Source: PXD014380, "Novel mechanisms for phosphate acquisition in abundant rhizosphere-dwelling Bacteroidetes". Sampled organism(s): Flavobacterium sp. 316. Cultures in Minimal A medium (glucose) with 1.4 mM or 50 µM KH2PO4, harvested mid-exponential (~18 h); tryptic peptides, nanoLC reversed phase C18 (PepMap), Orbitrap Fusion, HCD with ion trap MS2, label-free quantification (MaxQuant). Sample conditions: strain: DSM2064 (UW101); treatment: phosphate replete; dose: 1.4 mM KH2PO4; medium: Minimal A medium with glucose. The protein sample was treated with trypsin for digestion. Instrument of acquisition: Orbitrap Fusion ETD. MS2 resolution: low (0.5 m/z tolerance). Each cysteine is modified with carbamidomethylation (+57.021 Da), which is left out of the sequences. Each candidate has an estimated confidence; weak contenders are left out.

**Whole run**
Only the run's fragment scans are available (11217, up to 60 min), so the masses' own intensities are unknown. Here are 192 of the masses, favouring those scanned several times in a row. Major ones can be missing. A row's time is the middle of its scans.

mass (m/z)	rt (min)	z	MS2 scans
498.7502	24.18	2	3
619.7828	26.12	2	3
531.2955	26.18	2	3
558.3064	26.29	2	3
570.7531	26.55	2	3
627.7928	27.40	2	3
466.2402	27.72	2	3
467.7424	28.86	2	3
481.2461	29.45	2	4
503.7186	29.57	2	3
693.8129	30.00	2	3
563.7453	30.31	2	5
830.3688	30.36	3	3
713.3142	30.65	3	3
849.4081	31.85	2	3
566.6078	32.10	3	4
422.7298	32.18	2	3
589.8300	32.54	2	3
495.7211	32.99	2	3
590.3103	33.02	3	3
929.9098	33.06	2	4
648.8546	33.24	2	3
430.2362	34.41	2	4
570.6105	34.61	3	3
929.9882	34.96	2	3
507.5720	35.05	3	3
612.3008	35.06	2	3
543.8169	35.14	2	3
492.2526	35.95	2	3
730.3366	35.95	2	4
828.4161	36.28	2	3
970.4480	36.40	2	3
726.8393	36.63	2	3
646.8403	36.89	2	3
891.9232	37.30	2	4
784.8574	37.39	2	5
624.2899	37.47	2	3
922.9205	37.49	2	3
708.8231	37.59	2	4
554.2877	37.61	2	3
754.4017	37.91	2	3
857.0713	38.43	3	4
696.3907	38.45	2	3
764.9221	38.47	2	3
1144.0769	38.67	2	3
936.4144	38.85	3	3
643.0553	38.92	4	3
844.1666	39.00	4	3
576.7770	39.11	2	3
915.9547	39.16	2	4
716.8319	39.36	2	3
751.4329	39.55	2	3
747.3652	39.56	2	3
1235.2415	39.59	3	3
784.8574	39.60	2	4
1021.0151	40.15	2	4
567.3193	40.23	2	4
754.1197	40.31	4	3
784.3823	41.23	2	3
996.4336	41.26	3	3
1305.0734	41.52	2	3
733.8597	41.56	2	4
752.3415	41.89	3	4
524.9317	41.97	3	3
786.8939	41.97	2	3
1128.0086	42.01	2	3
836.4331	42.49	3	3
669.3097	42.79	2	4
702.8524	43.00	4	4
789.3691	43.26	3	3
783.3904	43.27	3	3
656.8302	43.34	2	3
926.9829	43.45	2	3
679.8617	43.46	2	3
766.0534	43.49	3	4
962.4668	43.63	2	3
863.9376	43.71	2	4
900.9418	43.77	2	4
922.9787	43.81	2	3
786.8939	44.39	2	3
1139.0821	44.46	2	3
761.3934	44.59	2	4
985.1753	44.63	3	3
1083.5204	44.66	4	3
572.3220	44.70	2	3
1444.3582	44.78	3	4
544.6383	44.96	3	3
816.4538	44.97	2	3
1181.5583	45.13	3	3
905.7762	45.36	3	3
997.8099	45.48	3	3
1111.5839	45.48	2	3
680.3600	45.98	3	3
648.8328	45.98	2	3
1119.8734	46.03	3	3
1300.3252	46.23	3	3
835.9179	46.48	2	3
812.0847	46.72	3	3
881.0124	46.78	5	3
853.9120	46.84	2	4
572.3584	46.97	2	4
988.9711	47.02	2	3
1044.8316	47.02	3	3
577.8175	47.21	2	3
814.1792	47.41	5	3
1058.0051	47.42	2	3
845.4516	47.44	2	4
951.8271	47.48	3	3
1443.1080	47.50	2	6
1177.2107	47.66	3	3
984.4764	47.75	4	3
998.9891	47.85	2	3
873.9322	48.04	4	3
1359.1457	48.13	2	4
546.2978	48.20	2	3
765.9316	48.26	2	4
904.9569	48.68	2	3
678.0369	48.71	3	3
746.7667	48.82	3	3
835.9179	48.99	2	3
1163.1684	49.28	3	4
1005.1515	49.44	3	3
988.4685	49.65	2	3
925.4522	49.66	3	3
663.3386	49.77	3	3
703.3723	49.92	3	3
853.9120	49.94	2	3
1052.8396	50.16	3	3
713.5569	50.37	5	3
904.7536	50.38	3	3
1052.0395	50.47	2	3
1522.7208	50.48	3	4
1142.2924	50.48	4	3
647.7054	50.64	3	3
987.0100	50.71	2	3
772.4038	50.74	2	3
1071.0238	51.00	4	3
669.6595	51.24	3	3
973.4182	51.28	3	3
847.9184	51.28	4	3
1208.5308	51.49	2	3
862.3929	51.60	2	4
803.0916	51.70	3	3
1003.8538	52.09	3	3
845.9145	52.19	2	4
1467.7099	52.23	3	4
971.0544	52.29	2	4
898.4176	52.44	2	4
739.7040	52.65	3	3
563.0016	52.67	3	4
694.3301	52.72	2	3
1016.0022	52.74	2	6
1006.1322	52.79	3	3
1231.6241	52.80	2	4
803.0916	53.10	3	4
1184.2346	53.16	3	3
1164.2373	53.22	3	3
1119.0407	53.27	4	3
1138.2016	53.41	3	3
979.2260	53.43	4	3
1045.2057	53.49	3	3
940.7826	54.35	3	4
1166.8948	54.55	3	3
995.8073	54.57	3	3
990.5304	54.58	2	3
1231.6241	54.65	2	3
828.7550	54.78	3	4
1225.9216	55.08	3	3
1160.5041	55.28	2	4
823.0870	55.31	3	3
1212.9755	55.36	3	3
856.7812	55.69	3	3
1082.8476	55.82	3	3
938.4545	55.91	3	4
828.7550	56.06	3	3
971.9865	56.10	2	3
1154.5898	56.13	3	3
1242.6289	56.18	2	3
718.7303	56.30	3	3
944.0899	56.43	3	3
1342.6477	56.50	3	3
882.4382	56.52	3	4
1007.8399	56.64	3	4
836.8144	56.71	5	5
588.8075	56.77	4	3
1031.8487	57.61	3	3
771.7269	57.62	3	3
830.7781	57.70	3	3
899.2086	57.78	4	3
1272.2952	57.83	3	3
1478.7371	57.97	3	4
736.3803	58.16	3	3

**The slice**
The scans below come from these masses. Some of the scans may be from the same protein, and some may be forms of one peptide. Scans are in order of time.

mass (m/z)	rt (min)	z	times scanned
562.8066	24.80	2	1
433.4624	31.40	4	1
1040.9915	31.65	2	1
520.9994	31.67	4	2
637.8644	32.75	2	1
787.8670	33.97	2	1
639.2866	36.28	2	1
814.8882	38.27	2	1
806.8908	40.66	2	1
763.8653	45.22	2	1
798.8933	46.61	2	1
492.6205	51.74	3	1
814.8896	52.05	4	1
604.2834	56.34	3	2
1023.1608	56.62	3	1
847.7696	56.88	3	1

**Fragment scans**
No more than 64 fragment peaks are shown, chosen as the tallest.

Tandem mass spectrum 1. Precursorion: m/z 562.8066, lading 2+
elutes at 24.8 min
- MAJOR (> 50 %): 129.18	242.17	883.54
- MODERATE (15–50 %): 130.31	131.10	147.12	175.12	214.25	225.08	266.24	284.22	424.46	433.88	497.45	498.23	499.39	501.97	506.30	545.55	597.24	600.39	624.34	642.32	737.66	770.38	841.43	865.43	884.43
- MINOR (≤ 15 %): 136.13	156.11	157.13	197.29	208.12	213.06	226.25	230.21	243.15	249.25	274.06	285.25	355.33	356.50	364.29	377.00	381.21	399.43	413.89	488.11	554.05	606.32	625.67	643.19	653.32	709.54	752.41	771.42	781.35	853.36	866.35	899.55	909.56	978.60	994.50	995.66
Call: IQLKNEDHK (confidence 0.99)
Source protein: Ferredoxin--NADP reductase (BB050_01996, A0AAC9D027, Flavobacterium anhuiense)
Matched peaks:
b2 242.17
y1-H2O 129.18
y7 883.54
y2 284.22
y8-H2O²⁺ 497.45
y7 M+1 884.43
b2-NH3 225.08
y2-H2O 266.24
y6 770.38
y1 147.12
a2 214.25
y7-H2O 865.43
b7 841.43
y8²⁺ 506.30
y5 642.32
b5 597.24
y6-H2O 752.41
y7-H2O M+1 866.35
precursor-H2O²⁺ 554.05
b3 355.33
y3-H2O 381.21
y6 M+1 771.42
b8 978.60
y5 M+1 643.19
y8-NH3 994.50

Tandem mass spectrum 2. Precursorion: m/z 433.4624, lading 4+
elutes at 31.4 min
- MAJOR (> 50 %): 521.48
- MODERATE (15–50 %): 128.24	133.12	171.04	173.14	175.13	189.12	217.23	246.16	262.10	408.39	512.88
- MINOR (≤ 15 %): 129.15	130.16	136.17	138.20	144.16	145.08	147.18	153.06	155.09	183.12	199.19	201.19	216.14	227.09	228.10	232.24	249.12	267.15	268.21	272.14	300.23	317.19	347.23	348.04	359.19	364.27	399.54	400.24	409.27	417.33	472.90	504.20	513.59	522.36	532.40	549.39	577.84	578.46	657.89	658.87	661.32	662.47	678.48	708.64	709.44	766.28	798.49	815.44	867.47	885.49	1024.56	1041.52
Call: VTDTCIPEHEAFRR (confidence 0.99)
Source protein: Deoxyhypusine synthase (NU08_2286, A0A444VYJ5, Flavobacterium anhuiense)
Matched peaks:
y8²⁺ 521.48
y6²⁺ 408.39
y1 175.13
a2 173.14
y10²⁺ 657.89
y9²⁺ 577.84
y11²⁺ 708.64
b2 201.19
y7²⁺ or y11³⁺ 472.90
y4 549.39
y4-NH3 532.40
y5 678.48
y6-NH3 798.49
y5-NH3 661.32
b4 417.33
y8 1041.52
y6 815.44
b2-H2O 183.12

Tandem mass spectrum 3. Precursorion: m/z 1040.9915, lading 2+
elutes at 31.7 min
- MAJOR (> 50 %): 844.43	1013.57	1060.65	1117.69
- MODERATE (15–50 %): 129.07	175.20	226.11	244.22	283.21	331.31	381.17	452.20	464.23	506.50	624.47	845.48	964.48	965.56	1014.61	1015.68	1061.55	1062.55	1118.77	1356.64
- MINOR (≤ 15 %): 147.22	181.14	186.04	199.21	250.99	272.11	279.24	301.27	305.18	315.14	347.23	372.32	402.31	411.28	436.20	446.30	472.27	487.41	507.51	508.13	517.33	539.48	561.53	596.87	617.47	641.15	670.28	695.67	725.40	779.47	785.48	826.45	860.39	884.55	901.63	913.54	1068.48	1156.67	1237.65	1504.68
Call: GKDYNFTVENM(+15.99)AAHDKPK (confidence 0.99)
Source protein: Putative outermembrane protein (NU08_4469, A0A444VSC7, Flavobacterium anhuiense)
Matched peaks:
y1-H2O 129.07
y2 244.22
y2-H2O 226.11
b4 464.23
b3-H2O 283.21
y12 1356.64
y5 624.47
b4-H2O 446.30
b2 186.04
y3 372.32
b3 301.27
y8 913.54
y11-H2O 1237.65
a4 436.20
b6 725.40
y1 147.22
y10 1156.67
y4 487.41
b7 826.45

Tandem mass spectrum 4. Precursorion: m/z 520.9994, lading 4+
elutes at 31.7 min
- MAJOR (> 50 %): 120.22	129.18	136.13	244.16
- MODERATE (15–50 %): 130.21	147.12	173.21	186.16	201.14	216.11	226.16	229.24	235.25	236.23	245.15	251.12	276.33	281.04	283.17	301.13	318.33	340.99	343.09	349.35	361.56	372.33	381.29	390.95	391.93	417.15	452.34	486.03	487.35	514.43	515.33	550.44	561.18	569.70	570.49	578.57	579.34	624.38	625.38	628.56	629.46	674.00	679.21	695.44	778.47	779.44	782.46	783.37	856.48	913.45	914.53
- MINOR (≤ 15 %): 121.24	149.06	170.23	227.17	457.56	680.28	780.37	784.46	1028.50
Same neutral mass as scan 3, in a different charge state and at about the same time. Shared peaks include that scan's b2, b3, y1, y2, y3, y4, y5 and y8.
Call: GKDYNFTVENM(+15.99)AAHDKPK (confidence 0.99)
Source protein: Putative outermembrane protein (NU08_4469, A0A444VSC7, Flavobacterium anhuiense)
Matched peaks:
y1-H2O 129.18
y2 244.16
imm(F) 120.22
imm(Y) 136.13
y10²⁺ or b5 578.57
y11²⁺ 628.56
y2-H2O 226.16
b3-H2O 283.17
y12²⁺ 679.21
y9²⁺ 514.43
b3 301.13
b5-NH3 561.18
b2 186.16
y3 372.33
y5 624.38
y4 487.35
y8 913.45
y6 695.44
y1 147.12
y5 M+1 625.38

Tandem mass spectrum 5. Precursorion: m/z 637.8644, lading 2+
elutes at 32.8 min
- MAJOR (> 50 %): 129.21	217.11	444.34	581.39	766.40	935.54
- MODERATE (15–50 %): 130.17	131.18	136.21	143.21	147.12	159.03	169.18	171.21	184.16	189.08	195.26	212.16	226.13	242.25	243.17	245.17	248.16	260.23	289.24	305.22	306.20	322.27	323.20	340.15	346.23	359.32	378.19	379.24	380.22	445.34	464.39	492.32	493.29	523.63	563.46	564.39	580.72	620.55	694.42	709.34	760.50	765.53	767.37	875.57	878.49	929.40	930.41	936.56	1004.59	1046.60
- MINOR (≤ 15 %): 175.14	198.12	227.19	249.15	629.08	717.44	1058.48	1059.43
Call: no peptide assigned

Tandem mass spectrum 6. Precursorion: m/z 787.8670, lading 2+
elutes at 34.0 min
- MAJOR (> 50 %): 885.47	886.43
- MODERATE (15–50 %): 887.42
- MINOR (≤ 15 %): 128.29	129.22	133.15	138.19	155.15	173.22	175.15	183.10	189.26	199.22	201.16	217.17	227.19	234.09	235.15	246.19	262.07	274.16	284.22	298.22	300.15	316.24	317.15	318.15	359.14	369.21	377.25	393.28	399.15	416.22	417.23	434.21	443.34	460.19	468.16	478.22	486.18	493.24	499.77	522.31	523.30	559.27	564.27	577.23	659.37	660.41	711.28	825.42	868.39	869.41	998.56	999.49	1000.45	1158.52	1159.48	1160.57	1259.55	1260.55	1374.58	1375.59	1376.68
Relative to scan 2, the neutral mass is about 156.10 Da lighter. The peaks in common include scan 2's b2, b4 and y1. Moved by the same mass, divided by the ion's charge: scan 2's y4 to 393.28 (y3 here), y5 to 522.31 (y4 here), y6 to 659.37 (y5 here), y8 to 885.47 (y7 here), y8²⁺ to 443.34 (y7²⁺ here).
Call: VTDTCIPEHEAFR (confidence 0.99)
Source protein: Deoxyhypusine synthase (NU08_2286, A0A444VYJ5, Flavobacterium anhuiense)
Matched peaks:
y7 885.47
y7 M+1 886.43
y5 659.37
a2 173.22
b2 201.16
y1 175.15
b4 417.23
y8 998.56
b4-H2O 399.15
y3 393.28
b3 316.24
y7²⁺ 443.34
b3-H2O 298.22
y9 1158.52
y7-NH3 868.39
y4 522.31
b5 577.23
y8²⁺ 499.77
y10 1259.55
b2-H2O 183.10
y11 1374.58
y10 M+1 1260.55
y7-NH3 M+1 869.41
b5-H2O 559.27

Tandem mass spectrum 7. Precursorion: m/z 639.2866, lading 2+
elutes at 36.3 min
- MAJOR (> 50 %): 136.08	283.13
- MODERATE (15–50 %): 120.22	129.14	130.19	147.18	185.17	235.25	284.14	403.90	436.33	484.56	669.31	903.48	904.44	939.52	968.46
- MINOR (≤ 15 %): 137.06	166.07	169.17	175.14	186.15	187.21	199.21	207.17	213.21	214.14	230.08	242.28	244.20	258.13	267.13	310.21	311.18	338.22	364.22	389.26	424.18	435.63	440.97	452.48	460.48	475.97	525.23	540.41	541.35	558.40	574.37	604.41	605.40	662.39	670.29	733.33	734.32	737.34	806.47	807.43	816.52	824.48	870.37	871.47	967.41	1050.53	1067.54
Call: YFPHEFM(+15.99)YK (confidence 0.99)
Source protein: Deoxyhypusine synthase (NU08_2286, A0A444VYJ5, Flavobacterium anhuiense)
Matched peaks:
a2 283.13
y7²⁺ 484.56
y1-H2O 129.14
imm(F) 120.22
y1 147.18
b7 968.46
y5 733.33
y4 604.41
b2 311.18
y7 967.41
y2 310.21
y6 870.37

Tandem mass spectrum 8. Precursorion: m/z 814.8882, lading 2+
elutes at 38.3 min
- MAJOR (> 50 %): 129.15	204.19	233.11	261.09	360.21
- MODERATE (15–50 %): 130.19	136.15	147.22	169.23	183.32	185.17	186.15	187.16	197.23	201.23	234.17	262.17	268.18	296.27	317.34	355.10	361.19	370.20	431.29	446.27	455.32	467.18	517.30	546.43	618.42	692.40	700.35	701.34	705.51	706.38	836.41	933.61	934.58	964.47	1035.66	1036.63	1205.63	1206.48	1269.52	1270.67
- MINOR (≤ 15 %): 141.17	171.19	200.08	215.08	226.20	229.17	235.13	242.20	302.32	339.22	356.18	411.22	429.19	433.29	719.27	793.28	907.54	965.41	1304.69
Call: M(+15.99)LVSM(+15.99)AGAMSTAEIGK (confidence 0.99)
Source protein: Deoxyhypusine synthase (NU08_2286, A0A444VYJ5, Flavobacterium anhuiense)
Matched peaks:
a2 233.11
y1-H2O 129.15
b2 261.09
b3 360.21
y2 204.19
y11 1035.66
y1 147.22
y3 317.34
y10 964.47
y6 618.42
y2-NH3 187.16
y2-H2O 186.15
y13 1269.52
y8 836.41
y4 446.27
y13 M+1 1270.67
b3 M+1 361.19
y11 M+1 1036.63
y5 517.30
y7 705.51
y9 907.54
b8 793.28
b4-H2O or y4-NH3 429.19
y10 M+1 965.41

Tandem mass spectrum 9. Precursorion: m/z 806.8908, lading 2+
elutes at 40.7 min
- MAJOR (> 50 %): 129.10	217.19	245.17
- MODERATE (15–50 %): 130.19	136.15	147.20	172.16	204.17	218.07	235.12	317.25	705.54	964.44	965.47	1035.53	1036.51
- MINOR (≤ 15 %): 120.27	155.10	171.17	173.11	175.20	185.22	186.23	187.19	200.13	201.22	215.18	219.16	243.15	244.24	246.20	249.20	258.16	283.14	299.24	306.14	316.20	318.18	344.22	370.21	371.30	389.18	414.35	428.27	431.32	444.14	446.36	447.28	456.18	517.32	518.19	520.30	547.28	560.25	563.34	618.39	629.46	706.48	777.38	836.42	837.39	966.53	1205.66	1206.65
Relative to scan 8, this peptide measures about 15.99 Da lighter. The peaks in common include scan 8's y3, y4, y5, y6, y7, y8, y10 and y11. Shifted by that mass: scan 8's b2 to 245.17, b3 to 344.22, b8 to 777.38.
Call: MLVSM(+15.99)AGAMSTAEIGK (confidence 0.99)
Source protein: Deoxyhypusine synthase (NU08_2286, A0A444VYJ5, Flavobacterium anhuiense)
Matched peaks:
a2 217.19
b2 245.17
y1-H2O 129.10
y2 204.17
y3 317.25
y10 964.44
y11 1035.53
y1 147.20
y7 705.54
y5 517.32
y6 618.39
y2-H2O 186.23
y8 836.42
b3 344.22
y4-H2O 428.27
a3 316.20
b8 777.38
y3-H2O 299.24
b5-H2O 560.25
b4 431.32
b4-NH3 414.35
y4 446.36

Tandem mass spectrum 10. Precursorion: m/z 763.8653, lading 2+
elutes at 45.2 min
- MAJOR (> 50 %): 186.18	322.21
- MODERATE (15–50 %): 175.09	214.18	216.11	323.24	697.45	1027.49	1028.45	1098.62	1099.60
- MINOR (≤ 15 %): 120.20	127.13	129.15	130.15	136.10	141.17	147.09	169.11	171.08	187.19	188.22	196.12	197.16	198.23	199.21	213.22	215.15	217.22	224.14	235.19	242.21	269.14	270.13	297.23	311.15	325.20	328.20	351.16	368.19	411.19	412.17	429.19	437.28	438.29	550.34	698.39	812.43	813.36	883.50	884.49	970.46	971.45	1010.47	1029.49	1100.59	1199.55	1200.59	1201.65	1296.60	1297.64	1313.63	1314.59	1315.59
Call: NVNTASGADFIDFR (confidence 0.99)
Source protein: Fibronectin type III domain protein (BB050_02339, A0AAC9D024, Flavobacterium anhuiense)
Matched peaks:
y2 322.21
a2 186.18
b2 214.18
y9 1027.49
y5 697.45
y10 1098.62
y1 175.09
y3 437.28
y12 1313.63
b4-H2O 411.19
b3 328.20
b3-NH3 311.15
y7 883.50
y11 1199.55
y12-NH3 1296.60
b2-NH3 197.16
b4 429.19
y4 550.34
imm(F) 120.20
y12-NH3 M+1 1297.64
y9-NH3 1010.47
b2-H2O 196.12

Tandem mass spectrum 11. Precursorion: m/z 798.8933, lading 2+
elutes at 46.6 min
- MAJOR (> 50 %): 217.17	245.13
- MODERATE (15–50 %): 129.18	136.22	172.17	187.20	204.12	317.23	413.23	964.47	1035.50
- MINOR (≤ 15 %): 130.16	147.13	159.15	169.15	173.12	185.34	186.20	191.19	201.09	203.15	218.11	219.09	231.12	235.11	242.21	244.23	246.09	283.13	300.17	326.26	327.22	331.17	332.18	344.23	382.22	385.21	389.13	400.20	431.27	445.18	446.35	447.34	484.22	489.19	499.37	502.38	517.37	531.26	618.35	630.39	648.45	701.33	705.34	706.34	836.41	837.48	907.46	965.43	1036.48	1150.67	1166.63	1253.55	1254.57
Against scan 9, the neutral mass is about 16.00 Da lighter. The peaks in common include scan 9's y3, y4, y5, y6, y7, y8, y10 and y11.
Call: MLVSMAGAMSTAEIGK (confidence 0.99)
Source protein: Deoxyhypusine synthase (NU08_2286, A0A444VYJ5, Flavobacterium anhuiense)
Matched peaks:
a2 217.17
b2 245.13
y10 964.47
y2 204.12
y3 317.23
y11 1035.50
y1-H2O 129.18
y2-NH3 187.20
b4-H2O 413.23
y3-NH3 300.17
y11 M+1 1036.48
y7 705.34
y4 446.35
b3 344.23
y1 147.13
y13 1253.55
y5 517.37
y10 M+1 965.43
y13 M+1 1254.57
y2-H2O 186.20
y8 836.41
b4 431.27
y9-H2O²⁺ 445.18
y6 618.35
b3-H2O 326.26
y9 907.46
y7 M+1 706.34
y8 M+1 837.48
y5-H2O 499.37
y12 1166.63

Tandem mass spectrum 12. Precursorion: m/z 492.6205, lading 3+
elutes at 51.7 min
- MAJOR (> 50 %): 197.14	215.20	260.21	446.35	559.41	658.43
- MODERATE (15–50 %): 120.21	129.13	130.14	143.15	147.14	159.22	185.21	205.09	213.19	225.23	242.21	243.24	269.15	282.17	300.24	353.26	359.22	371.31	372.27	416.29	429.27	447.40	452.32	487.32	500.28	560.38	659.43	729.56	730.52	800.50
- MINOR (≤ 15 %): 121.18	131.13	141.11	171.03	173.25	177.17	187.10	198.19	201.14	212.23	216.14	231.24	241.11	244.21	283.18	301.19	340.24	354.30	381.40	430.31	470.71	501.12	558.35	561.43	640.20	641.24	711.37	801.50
Call: EIFGAGTAAVISVIK (confidence 0.99)
Source protein: Branched-chain-amino-acid aminotransferase (NU08_0353, A0A444W5E2, Flavobacterium anhuiense)
Matched peaks:
y5 559.41
y6 658.43
a2 215.20
y4 446.35
y2 260.21
y7 729.56
y1-H2O 129.13
y1 147.14
imm(F) 120.21
b4-H2O or y4-NH3 429.27
y8 800.50
y7 M+1 730.52
y5 M+1 560.38
y6 M+1 659.43
y2-H2O 242.21
y4 M+1 447.40
y3 359.22
b5-H2O 500.28
y8 M+1 801.50

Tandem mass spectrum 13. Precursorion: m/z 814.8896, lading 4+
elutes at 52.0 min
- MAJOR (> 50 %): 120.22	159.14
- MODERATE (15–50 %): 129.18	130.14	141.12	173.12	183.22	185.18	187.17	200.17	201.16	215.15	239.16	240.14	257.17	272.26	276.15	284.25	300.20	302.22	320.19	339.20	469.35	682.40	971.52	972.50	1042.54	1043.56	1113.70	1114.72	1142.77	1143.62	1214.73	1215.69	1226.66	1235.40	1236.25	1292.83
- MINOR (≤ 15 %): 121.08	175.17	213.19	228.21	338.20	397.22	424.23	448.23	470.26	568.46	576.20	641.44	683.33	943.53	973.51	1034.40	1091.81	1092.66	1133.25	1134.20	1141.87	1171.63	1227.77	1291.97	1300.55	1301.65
Call: DGFQQVIWTDDATHTKLEEAGTMNVFFR (confidence 0.99)
Source protein: Branched-chain-amino-acid aminotransferase (NU08_0353, A0A444W5E2, Flavobacterium anhuiense)
Matched peaks:
imm(F) 120.22
imm(W) 159.14
b2 173.12
y8 971.52
y21²⁺ 1235.40
y5 682.40
y9 1042.54
b3-H2O 302.22
b3 320.19
y3 469.35
y8 M+1 972.50
y11 1300.55
y5 M+1 683.33
y1 175.17
b4 448.23
y4 568.46
y11 M+1 1301.65
y20-H2O²⁺ 1133.25
b5 576.20
y19²⁺ 1091.81
y10 1171.63
y22²⁺ 1291.97

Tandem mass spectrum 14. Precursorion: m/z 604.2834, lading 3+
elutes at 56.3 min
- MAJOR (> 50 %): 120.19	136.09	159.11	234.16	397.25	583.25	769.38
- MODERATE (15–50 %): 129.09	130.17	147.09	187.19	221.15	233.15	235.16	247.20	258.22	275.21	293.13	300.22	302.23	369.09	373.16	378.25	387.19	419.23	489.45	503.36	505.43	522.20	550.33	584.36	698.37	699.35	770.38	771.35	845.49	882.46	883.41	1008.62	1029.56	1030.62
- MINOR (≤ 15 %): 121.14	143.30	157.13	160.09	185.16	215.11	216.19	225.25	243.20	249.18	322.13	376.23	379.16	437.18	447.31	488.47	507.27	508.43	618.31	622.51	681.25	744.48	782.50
Call: SGIEYMTFLADWYSK (confidence 0.99)
Source protein: Deoxyhypusine synthase (NU08_2286, A0A444VYJ5, Flavobacterium anhuiense)
Matched peaks:
y6 769.38
imm(W) 159.11
imm(Y) 136.09
y3 397.25
imm(F) 120.19
y2 234.16
y4 583.25
y5 698.37
y7 882.46
y1 147.09
b4 387.19
y6 M+1 770.38
y7 M+1 883.41
b3 258.22
y4 M+1 584.36
b5 550.33
y1-H2O 129.09
y8 1029.56
y2-H2O 216.19
b6 681.25
b7 782.50

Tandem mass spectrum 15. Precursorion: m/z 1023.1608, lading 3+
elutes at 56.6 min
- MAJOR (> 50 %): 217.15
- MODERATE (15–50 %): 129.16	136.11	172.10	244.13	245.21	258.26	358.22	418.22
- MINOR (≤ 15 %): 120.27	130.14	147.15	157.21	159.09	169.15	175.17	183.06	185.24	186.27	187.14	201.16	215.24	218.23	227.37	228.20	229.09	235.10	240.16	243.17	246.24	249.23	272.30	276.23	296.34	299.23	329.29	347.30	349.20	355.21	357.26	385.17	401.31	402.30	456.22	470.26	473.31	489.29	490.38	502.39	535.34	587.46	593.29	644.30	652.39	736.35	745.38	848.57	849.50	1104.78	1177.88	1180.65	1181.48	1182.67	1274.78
Call: MLLSGVLEEYYEIDLKDSWMYAAAEK (confidence 0.90)
Source protein: Deoxyhypusine synthase (NU08_2286, A0A444VYJ5, Flavobacterium anhuiense)
Matched peaks:
a2 217.15
b2 245.21
imm(Y) 136.11
y1-H2O 129.16
y4 418.22
b3 358.22
y2 276.23
y3 347.30
y5 489.29
y6 652.39
y1 147.15
imm(W) 159.09
y21-H2O²⁺ 1274.78
y19²⁺ 1177.88
b5 502.39

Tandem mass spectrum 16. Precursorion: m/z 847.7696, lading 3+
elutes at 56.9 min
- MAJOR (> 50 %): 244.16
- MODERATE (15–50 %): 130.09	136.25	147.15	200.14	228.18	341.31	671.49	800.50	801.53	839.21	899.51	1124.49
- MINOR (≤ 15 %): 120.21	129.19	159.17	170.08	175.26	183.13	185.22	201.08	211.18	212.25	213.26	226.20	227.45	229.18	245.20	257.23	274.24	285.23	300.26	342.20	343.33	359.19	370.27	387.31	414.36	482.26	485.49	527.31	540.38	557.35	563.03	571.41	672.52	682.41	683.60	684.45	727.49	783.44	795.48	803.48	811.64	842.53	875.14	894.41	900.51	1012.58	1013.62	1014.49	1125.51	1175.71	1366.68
Call: STNHQNLVDDIEYLVENGIIVR (confidence 0.99)
Source protein: Uncharacterized protein (NU08_0767, A0A444W259, Flavobacterium anhuiense)
Matched peaks:
imm(Y) 136.25
y8 899.51
y7 800.50
y6 671.49
b10 1124.49
y8 M+1 900.51
y9 1012.58
y2 274.24
y2-NH3 257.23
y5 557.35
y1 175.26
b10²⁺ 563.03
b7 795.48
b8 894.41
y9 M+1 1013.62
y6 M+1 672.52
b10 M+1 1125.51
y10 1175.71
b12 1366.68
y5-NH3 540.38
y3 387.31
y4-H2O 482.26
y7-NH3 783.44
y3-NH3 370.27
b6 682.41

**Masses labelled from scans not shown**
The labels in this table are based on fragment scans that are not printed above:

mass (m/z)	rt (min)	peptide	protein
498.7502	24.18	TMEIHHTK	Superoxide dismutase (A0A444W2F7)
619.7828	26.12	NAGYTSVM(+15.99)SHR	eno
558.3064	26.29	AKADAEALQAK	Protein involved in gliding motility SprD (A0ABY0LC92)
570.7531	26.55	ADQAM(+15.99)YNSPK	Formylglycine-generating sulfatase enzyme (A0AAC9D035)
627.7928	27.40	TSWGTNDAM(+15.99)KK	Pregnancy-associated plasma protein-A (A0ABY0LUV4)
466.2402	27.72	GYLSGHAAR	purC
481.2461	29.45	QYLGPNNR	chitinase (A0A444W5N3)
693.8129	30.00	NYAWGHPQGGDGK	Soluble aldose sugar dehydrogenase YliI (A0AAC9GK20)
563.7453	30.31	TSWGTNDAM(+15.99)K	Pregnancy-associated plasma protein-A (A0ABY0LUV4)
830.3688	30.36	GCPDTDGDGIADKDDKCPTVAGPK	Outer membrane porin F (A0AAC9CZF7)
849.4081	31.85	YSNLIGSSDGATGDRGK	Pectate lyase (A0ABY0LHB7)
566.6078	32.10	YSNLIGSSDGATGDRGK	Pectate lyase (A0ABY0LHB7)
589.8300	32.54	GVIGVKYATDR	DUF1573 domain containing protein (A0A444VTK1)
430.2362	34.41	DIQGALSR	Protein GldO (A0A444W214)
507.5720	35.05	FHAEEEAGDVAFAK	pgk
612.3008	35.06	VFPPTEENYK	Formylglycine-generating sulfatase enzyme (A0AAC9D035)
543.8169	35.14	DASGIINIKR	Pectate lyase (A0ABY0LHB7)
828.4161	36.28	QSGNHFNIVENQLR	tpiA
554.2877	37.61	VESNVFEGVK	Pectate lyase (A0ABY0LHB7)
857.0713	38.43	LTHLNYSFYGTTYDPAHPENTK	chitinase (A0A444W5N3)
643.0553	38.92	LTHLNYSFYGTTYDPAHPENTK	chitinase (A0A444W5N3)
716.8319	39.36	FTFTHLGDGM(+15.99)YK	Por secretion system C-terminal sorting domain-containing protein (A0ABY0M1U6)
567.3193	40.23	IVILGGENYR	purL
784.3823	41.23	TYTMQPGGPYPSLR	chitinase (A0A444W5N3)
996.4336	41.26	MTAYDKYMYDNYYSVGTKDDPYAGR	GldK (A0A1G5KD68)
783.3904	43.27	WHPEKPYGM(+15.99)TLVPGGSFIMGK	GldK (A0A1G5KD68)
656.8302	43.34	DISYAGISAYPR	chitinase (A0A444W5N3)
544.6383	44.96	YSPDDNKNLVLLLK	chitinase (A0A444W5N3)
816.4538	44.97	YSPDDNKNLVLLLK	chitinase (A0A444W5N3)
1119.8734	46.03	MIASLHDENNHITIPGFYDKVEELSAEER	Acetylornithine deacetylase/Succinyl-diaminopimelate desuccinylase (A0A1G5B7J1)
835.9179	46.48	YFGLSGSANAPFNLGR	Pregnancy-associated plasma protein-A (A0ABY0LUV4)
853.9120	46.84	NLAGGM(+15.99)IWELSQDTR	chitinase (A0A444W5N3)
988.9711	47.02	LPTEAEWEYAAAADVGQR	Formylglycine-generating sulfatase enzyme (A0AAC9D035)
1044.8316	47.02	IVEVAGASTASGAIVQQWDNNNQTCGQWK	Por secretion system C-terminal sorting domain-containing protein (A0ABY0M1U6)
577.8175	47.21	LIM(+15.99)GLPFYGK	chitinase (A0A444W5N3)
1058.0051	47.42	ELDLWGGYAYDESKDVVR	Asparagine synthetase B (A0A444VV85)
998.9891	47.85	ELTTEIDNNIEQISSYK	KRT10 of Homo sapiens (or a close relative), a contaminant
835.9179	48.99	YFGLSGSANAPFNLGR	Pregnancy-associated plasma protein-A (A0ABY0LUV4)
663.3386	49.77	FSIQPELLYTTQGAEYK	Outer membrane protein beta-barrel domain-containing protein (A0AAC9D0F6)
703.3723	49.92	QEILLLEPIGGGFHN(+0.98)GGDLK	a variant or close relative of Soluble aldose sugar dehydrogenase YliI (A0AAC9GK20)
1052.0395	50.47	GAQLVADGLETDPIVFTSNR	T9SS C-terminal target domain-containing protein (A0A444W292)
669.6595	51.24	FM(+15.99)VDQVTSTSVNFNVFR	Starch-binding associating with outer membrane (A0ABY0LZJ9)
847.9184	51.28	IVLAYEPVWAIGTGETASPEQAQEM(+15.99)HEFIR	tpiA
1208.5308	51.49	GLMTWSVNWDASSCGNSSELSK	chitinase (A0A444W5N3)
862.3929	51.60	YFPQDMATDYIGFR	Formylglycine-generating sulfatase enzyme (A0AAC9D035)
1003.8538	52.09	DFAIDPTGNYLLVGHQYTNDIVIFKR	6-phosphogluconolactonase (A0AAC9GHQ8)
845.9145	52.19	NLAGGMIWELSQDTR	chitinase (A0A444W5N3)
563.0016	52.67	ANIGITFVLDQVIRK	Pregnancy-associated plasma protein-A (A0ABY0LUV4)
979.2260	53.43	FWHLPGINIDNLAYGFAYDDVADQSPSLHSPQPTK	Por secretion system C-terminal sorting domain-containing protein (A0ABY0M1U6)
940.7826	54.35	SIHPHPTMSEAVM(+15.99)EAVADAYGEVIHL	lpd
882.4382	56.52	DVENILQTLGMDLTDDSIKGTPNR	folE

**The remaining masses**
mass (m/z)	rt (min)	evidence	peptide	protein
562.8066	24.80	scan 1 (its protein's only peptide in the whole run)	IQLKNEDHK	Ferredoxin--NADP reductase (A0AAC9D027) (rests on one peptide)
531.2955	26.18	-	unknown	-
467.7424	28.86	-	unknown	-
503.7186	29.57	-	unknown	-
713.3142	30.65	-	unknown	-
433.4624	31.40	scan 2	VTDTCIPEHEAFRR	Deoxyhypusine synthase (A0A444VYJ5)
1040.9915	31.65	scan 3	GKDYNFTVENM(+15.99)AAHDKPK	Putative outermembrane protein (A0A444VSC7)
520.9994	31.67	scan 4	GKDYNFTVENM(+15.99)AAHDKPK	Putative outermembrane protein (A0A444VSC7)
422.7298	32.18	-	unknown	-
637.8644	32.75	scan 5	unknown	-
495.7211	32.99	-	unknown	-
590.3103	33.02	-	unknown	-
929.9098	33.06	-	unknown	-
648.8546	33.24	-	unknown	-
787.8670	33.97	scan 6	VTDTCIPEHEAFR	Deoxyhypusine synthase (A0A444VYJ5)
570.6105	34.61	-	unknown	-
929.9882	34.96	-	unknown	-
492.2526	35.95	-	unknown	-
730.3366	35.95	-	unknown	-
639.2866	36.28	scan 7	YFPHEFM(+15.99)YK	Deoxyhypusine synthase (A0A444VYJ5)
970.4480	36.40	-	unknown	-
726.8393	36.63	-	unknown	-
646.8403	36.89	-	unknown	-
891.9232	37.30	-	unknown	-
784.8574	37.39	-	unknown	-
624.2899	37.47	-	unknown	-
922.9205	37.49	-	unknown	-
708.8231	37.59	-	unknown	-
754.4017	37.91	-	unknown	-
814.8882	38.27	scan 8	M(+15.99)LVSM(+15.99)AGAMSTAEIGK	Deoxyhypusine synthase (A0A444VYJ5)
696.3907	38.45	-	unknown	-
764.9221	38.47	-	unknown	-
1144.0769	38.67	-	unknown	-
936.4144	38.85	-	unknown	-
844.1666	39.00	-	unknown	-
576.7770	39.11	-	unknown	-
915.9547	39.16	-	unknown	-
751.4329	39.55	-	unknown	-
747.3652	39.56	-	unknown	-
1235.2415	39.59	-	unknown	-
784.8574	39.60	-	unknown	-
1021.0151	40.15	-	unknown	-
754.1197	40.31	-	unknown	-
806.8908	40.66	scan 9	MLVSM(+15.99)AGAMSTAEIGK	Deoxyhypusine synthase (A0A444VYJ5)
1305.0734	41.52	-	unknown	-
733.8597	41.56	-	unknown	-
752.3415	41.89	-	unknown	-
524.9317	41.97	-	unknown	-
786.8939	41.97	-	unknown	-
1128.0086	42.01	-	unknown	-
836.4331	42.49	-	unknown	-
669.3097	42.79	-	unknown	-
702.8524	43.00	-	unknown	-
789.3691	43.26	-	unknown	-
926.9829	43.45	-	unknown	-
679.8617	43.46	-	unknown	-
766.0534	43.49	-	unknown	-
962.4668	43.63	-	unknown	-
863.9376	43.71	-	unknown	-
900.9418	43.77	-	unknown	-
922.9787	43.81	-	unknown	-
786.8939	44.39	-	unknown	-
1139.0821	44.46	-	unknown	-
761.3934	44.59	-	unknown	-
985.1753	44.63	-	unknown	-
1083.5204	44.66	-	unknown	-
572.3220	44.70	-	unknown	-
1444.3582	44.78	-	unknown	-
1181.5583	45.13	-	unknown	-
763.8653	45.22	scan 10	NVNTASGADFIDFR	Fibronectin type III domain protein (A0AAC9D024)
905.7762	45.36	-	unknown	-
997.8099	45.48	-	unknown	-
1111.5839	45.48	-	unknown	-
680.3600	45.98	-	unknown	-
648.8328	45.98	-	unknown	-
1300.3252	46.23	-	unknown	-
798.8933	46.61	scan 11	MLVSMAGAMSTAEIGK	Deoxyhypusine synthase (A0A444VYJ5)
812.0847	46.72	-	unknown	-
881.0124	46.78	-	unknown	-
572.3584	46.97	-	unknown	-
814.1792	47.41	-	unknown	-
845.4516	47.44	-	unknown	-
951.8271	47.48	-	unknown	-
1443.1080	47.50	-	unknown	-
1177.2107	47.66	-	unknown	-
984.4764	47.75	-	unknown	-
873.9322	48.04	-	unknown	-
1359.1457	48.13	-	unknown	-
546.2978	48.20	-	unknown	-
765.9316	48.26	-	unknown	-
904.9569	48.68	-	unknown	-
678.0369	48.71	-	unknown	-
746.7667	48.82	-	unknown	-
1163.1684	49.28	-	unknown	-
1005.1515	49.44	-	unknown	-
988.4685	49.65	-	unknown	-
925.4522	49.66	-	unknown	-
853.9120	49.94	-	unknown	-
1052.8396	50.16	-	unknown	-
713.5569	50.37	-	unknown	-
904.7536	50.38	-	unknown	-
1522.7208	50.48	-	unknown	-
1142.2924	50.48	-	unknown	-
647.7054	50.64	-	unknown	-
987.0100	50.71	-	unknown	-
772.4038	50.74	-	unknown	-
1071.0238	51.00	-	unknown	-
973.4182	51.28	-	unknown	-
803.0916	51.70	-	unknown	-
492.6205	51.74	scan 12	EIFGAGTAAVISVIK	Branched-chain-amino-acid aminotransferase (A0A444W5E2)
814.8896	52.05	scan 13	DGFQQVIWTDDATHTKLEEAGTMNVFFR	Branched-chain-amino-acid aminotransferase (A0A444W5E2)
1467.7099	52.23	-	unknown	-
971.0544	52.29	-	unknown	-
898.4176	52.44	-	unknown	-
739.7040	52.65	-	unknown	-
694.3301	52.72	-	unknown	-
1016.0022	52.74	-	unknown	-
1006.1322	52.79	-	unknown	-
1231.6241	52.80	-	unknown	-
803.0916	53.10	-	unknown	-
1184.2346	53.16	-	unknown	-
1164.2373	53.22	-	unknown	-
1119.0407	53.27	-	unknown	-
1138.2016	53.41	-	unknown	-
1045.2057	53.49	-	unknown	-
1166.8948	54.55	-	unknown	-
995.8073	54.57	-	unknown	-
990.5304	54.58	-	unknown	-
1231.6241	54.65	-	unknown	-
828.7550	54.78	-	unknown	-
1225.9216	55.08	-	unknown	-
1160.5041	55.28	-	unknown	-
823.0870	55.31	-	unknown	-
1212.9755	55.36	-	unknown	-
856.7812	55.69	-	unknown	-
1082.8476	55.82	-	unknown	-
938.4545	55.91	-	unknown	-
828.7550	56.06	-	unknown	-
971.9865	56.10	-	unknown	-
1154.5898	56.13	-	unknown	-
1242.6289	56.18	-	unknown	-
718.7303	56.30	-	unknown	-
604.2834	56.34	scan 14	SGIEYMTFLADWYSK	Deoxyhypusine synthase (A0A444VYJ5)
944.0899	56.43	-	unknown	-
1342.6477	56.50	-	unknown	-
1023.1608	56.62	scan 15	MLLSGVLEEYYEIDLKDSWMYAAAEK	Deoxyhypusine synthase (A0A444VYJ5)
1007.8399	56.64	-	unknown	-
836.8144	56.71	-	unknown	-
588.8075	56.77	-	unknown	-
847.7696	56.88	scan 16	STNHQNLVDDIEYLVENGIIVR	Uncharacterized protein (A0A444W259)
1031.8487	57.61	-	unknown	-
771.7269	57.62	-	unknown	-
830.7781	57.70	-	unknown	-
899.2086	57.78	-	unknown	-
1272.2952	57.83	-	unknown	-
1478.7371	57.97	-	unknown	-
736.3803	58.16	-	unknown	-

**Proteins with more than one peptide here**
- Scans 2, 6, 7, 8, 9, 11, 14 and 15: 6 peptides of Deoxyhypusine synthase (NU08_2286, A0A444VYJ5, Flavobacterium anhuiense). These scans cover residues 38-53, 112-125, 144-178 and 212-226 of its 322 residues.
- Scans 12 and 13: 2 peptides of Branched-chain-amino-acid aminotransferase (NU08_0353, A0A444W5E2, Flavobacterium anhuiense). These scans cover residues 215-242 and 297-311 of its 356 residues.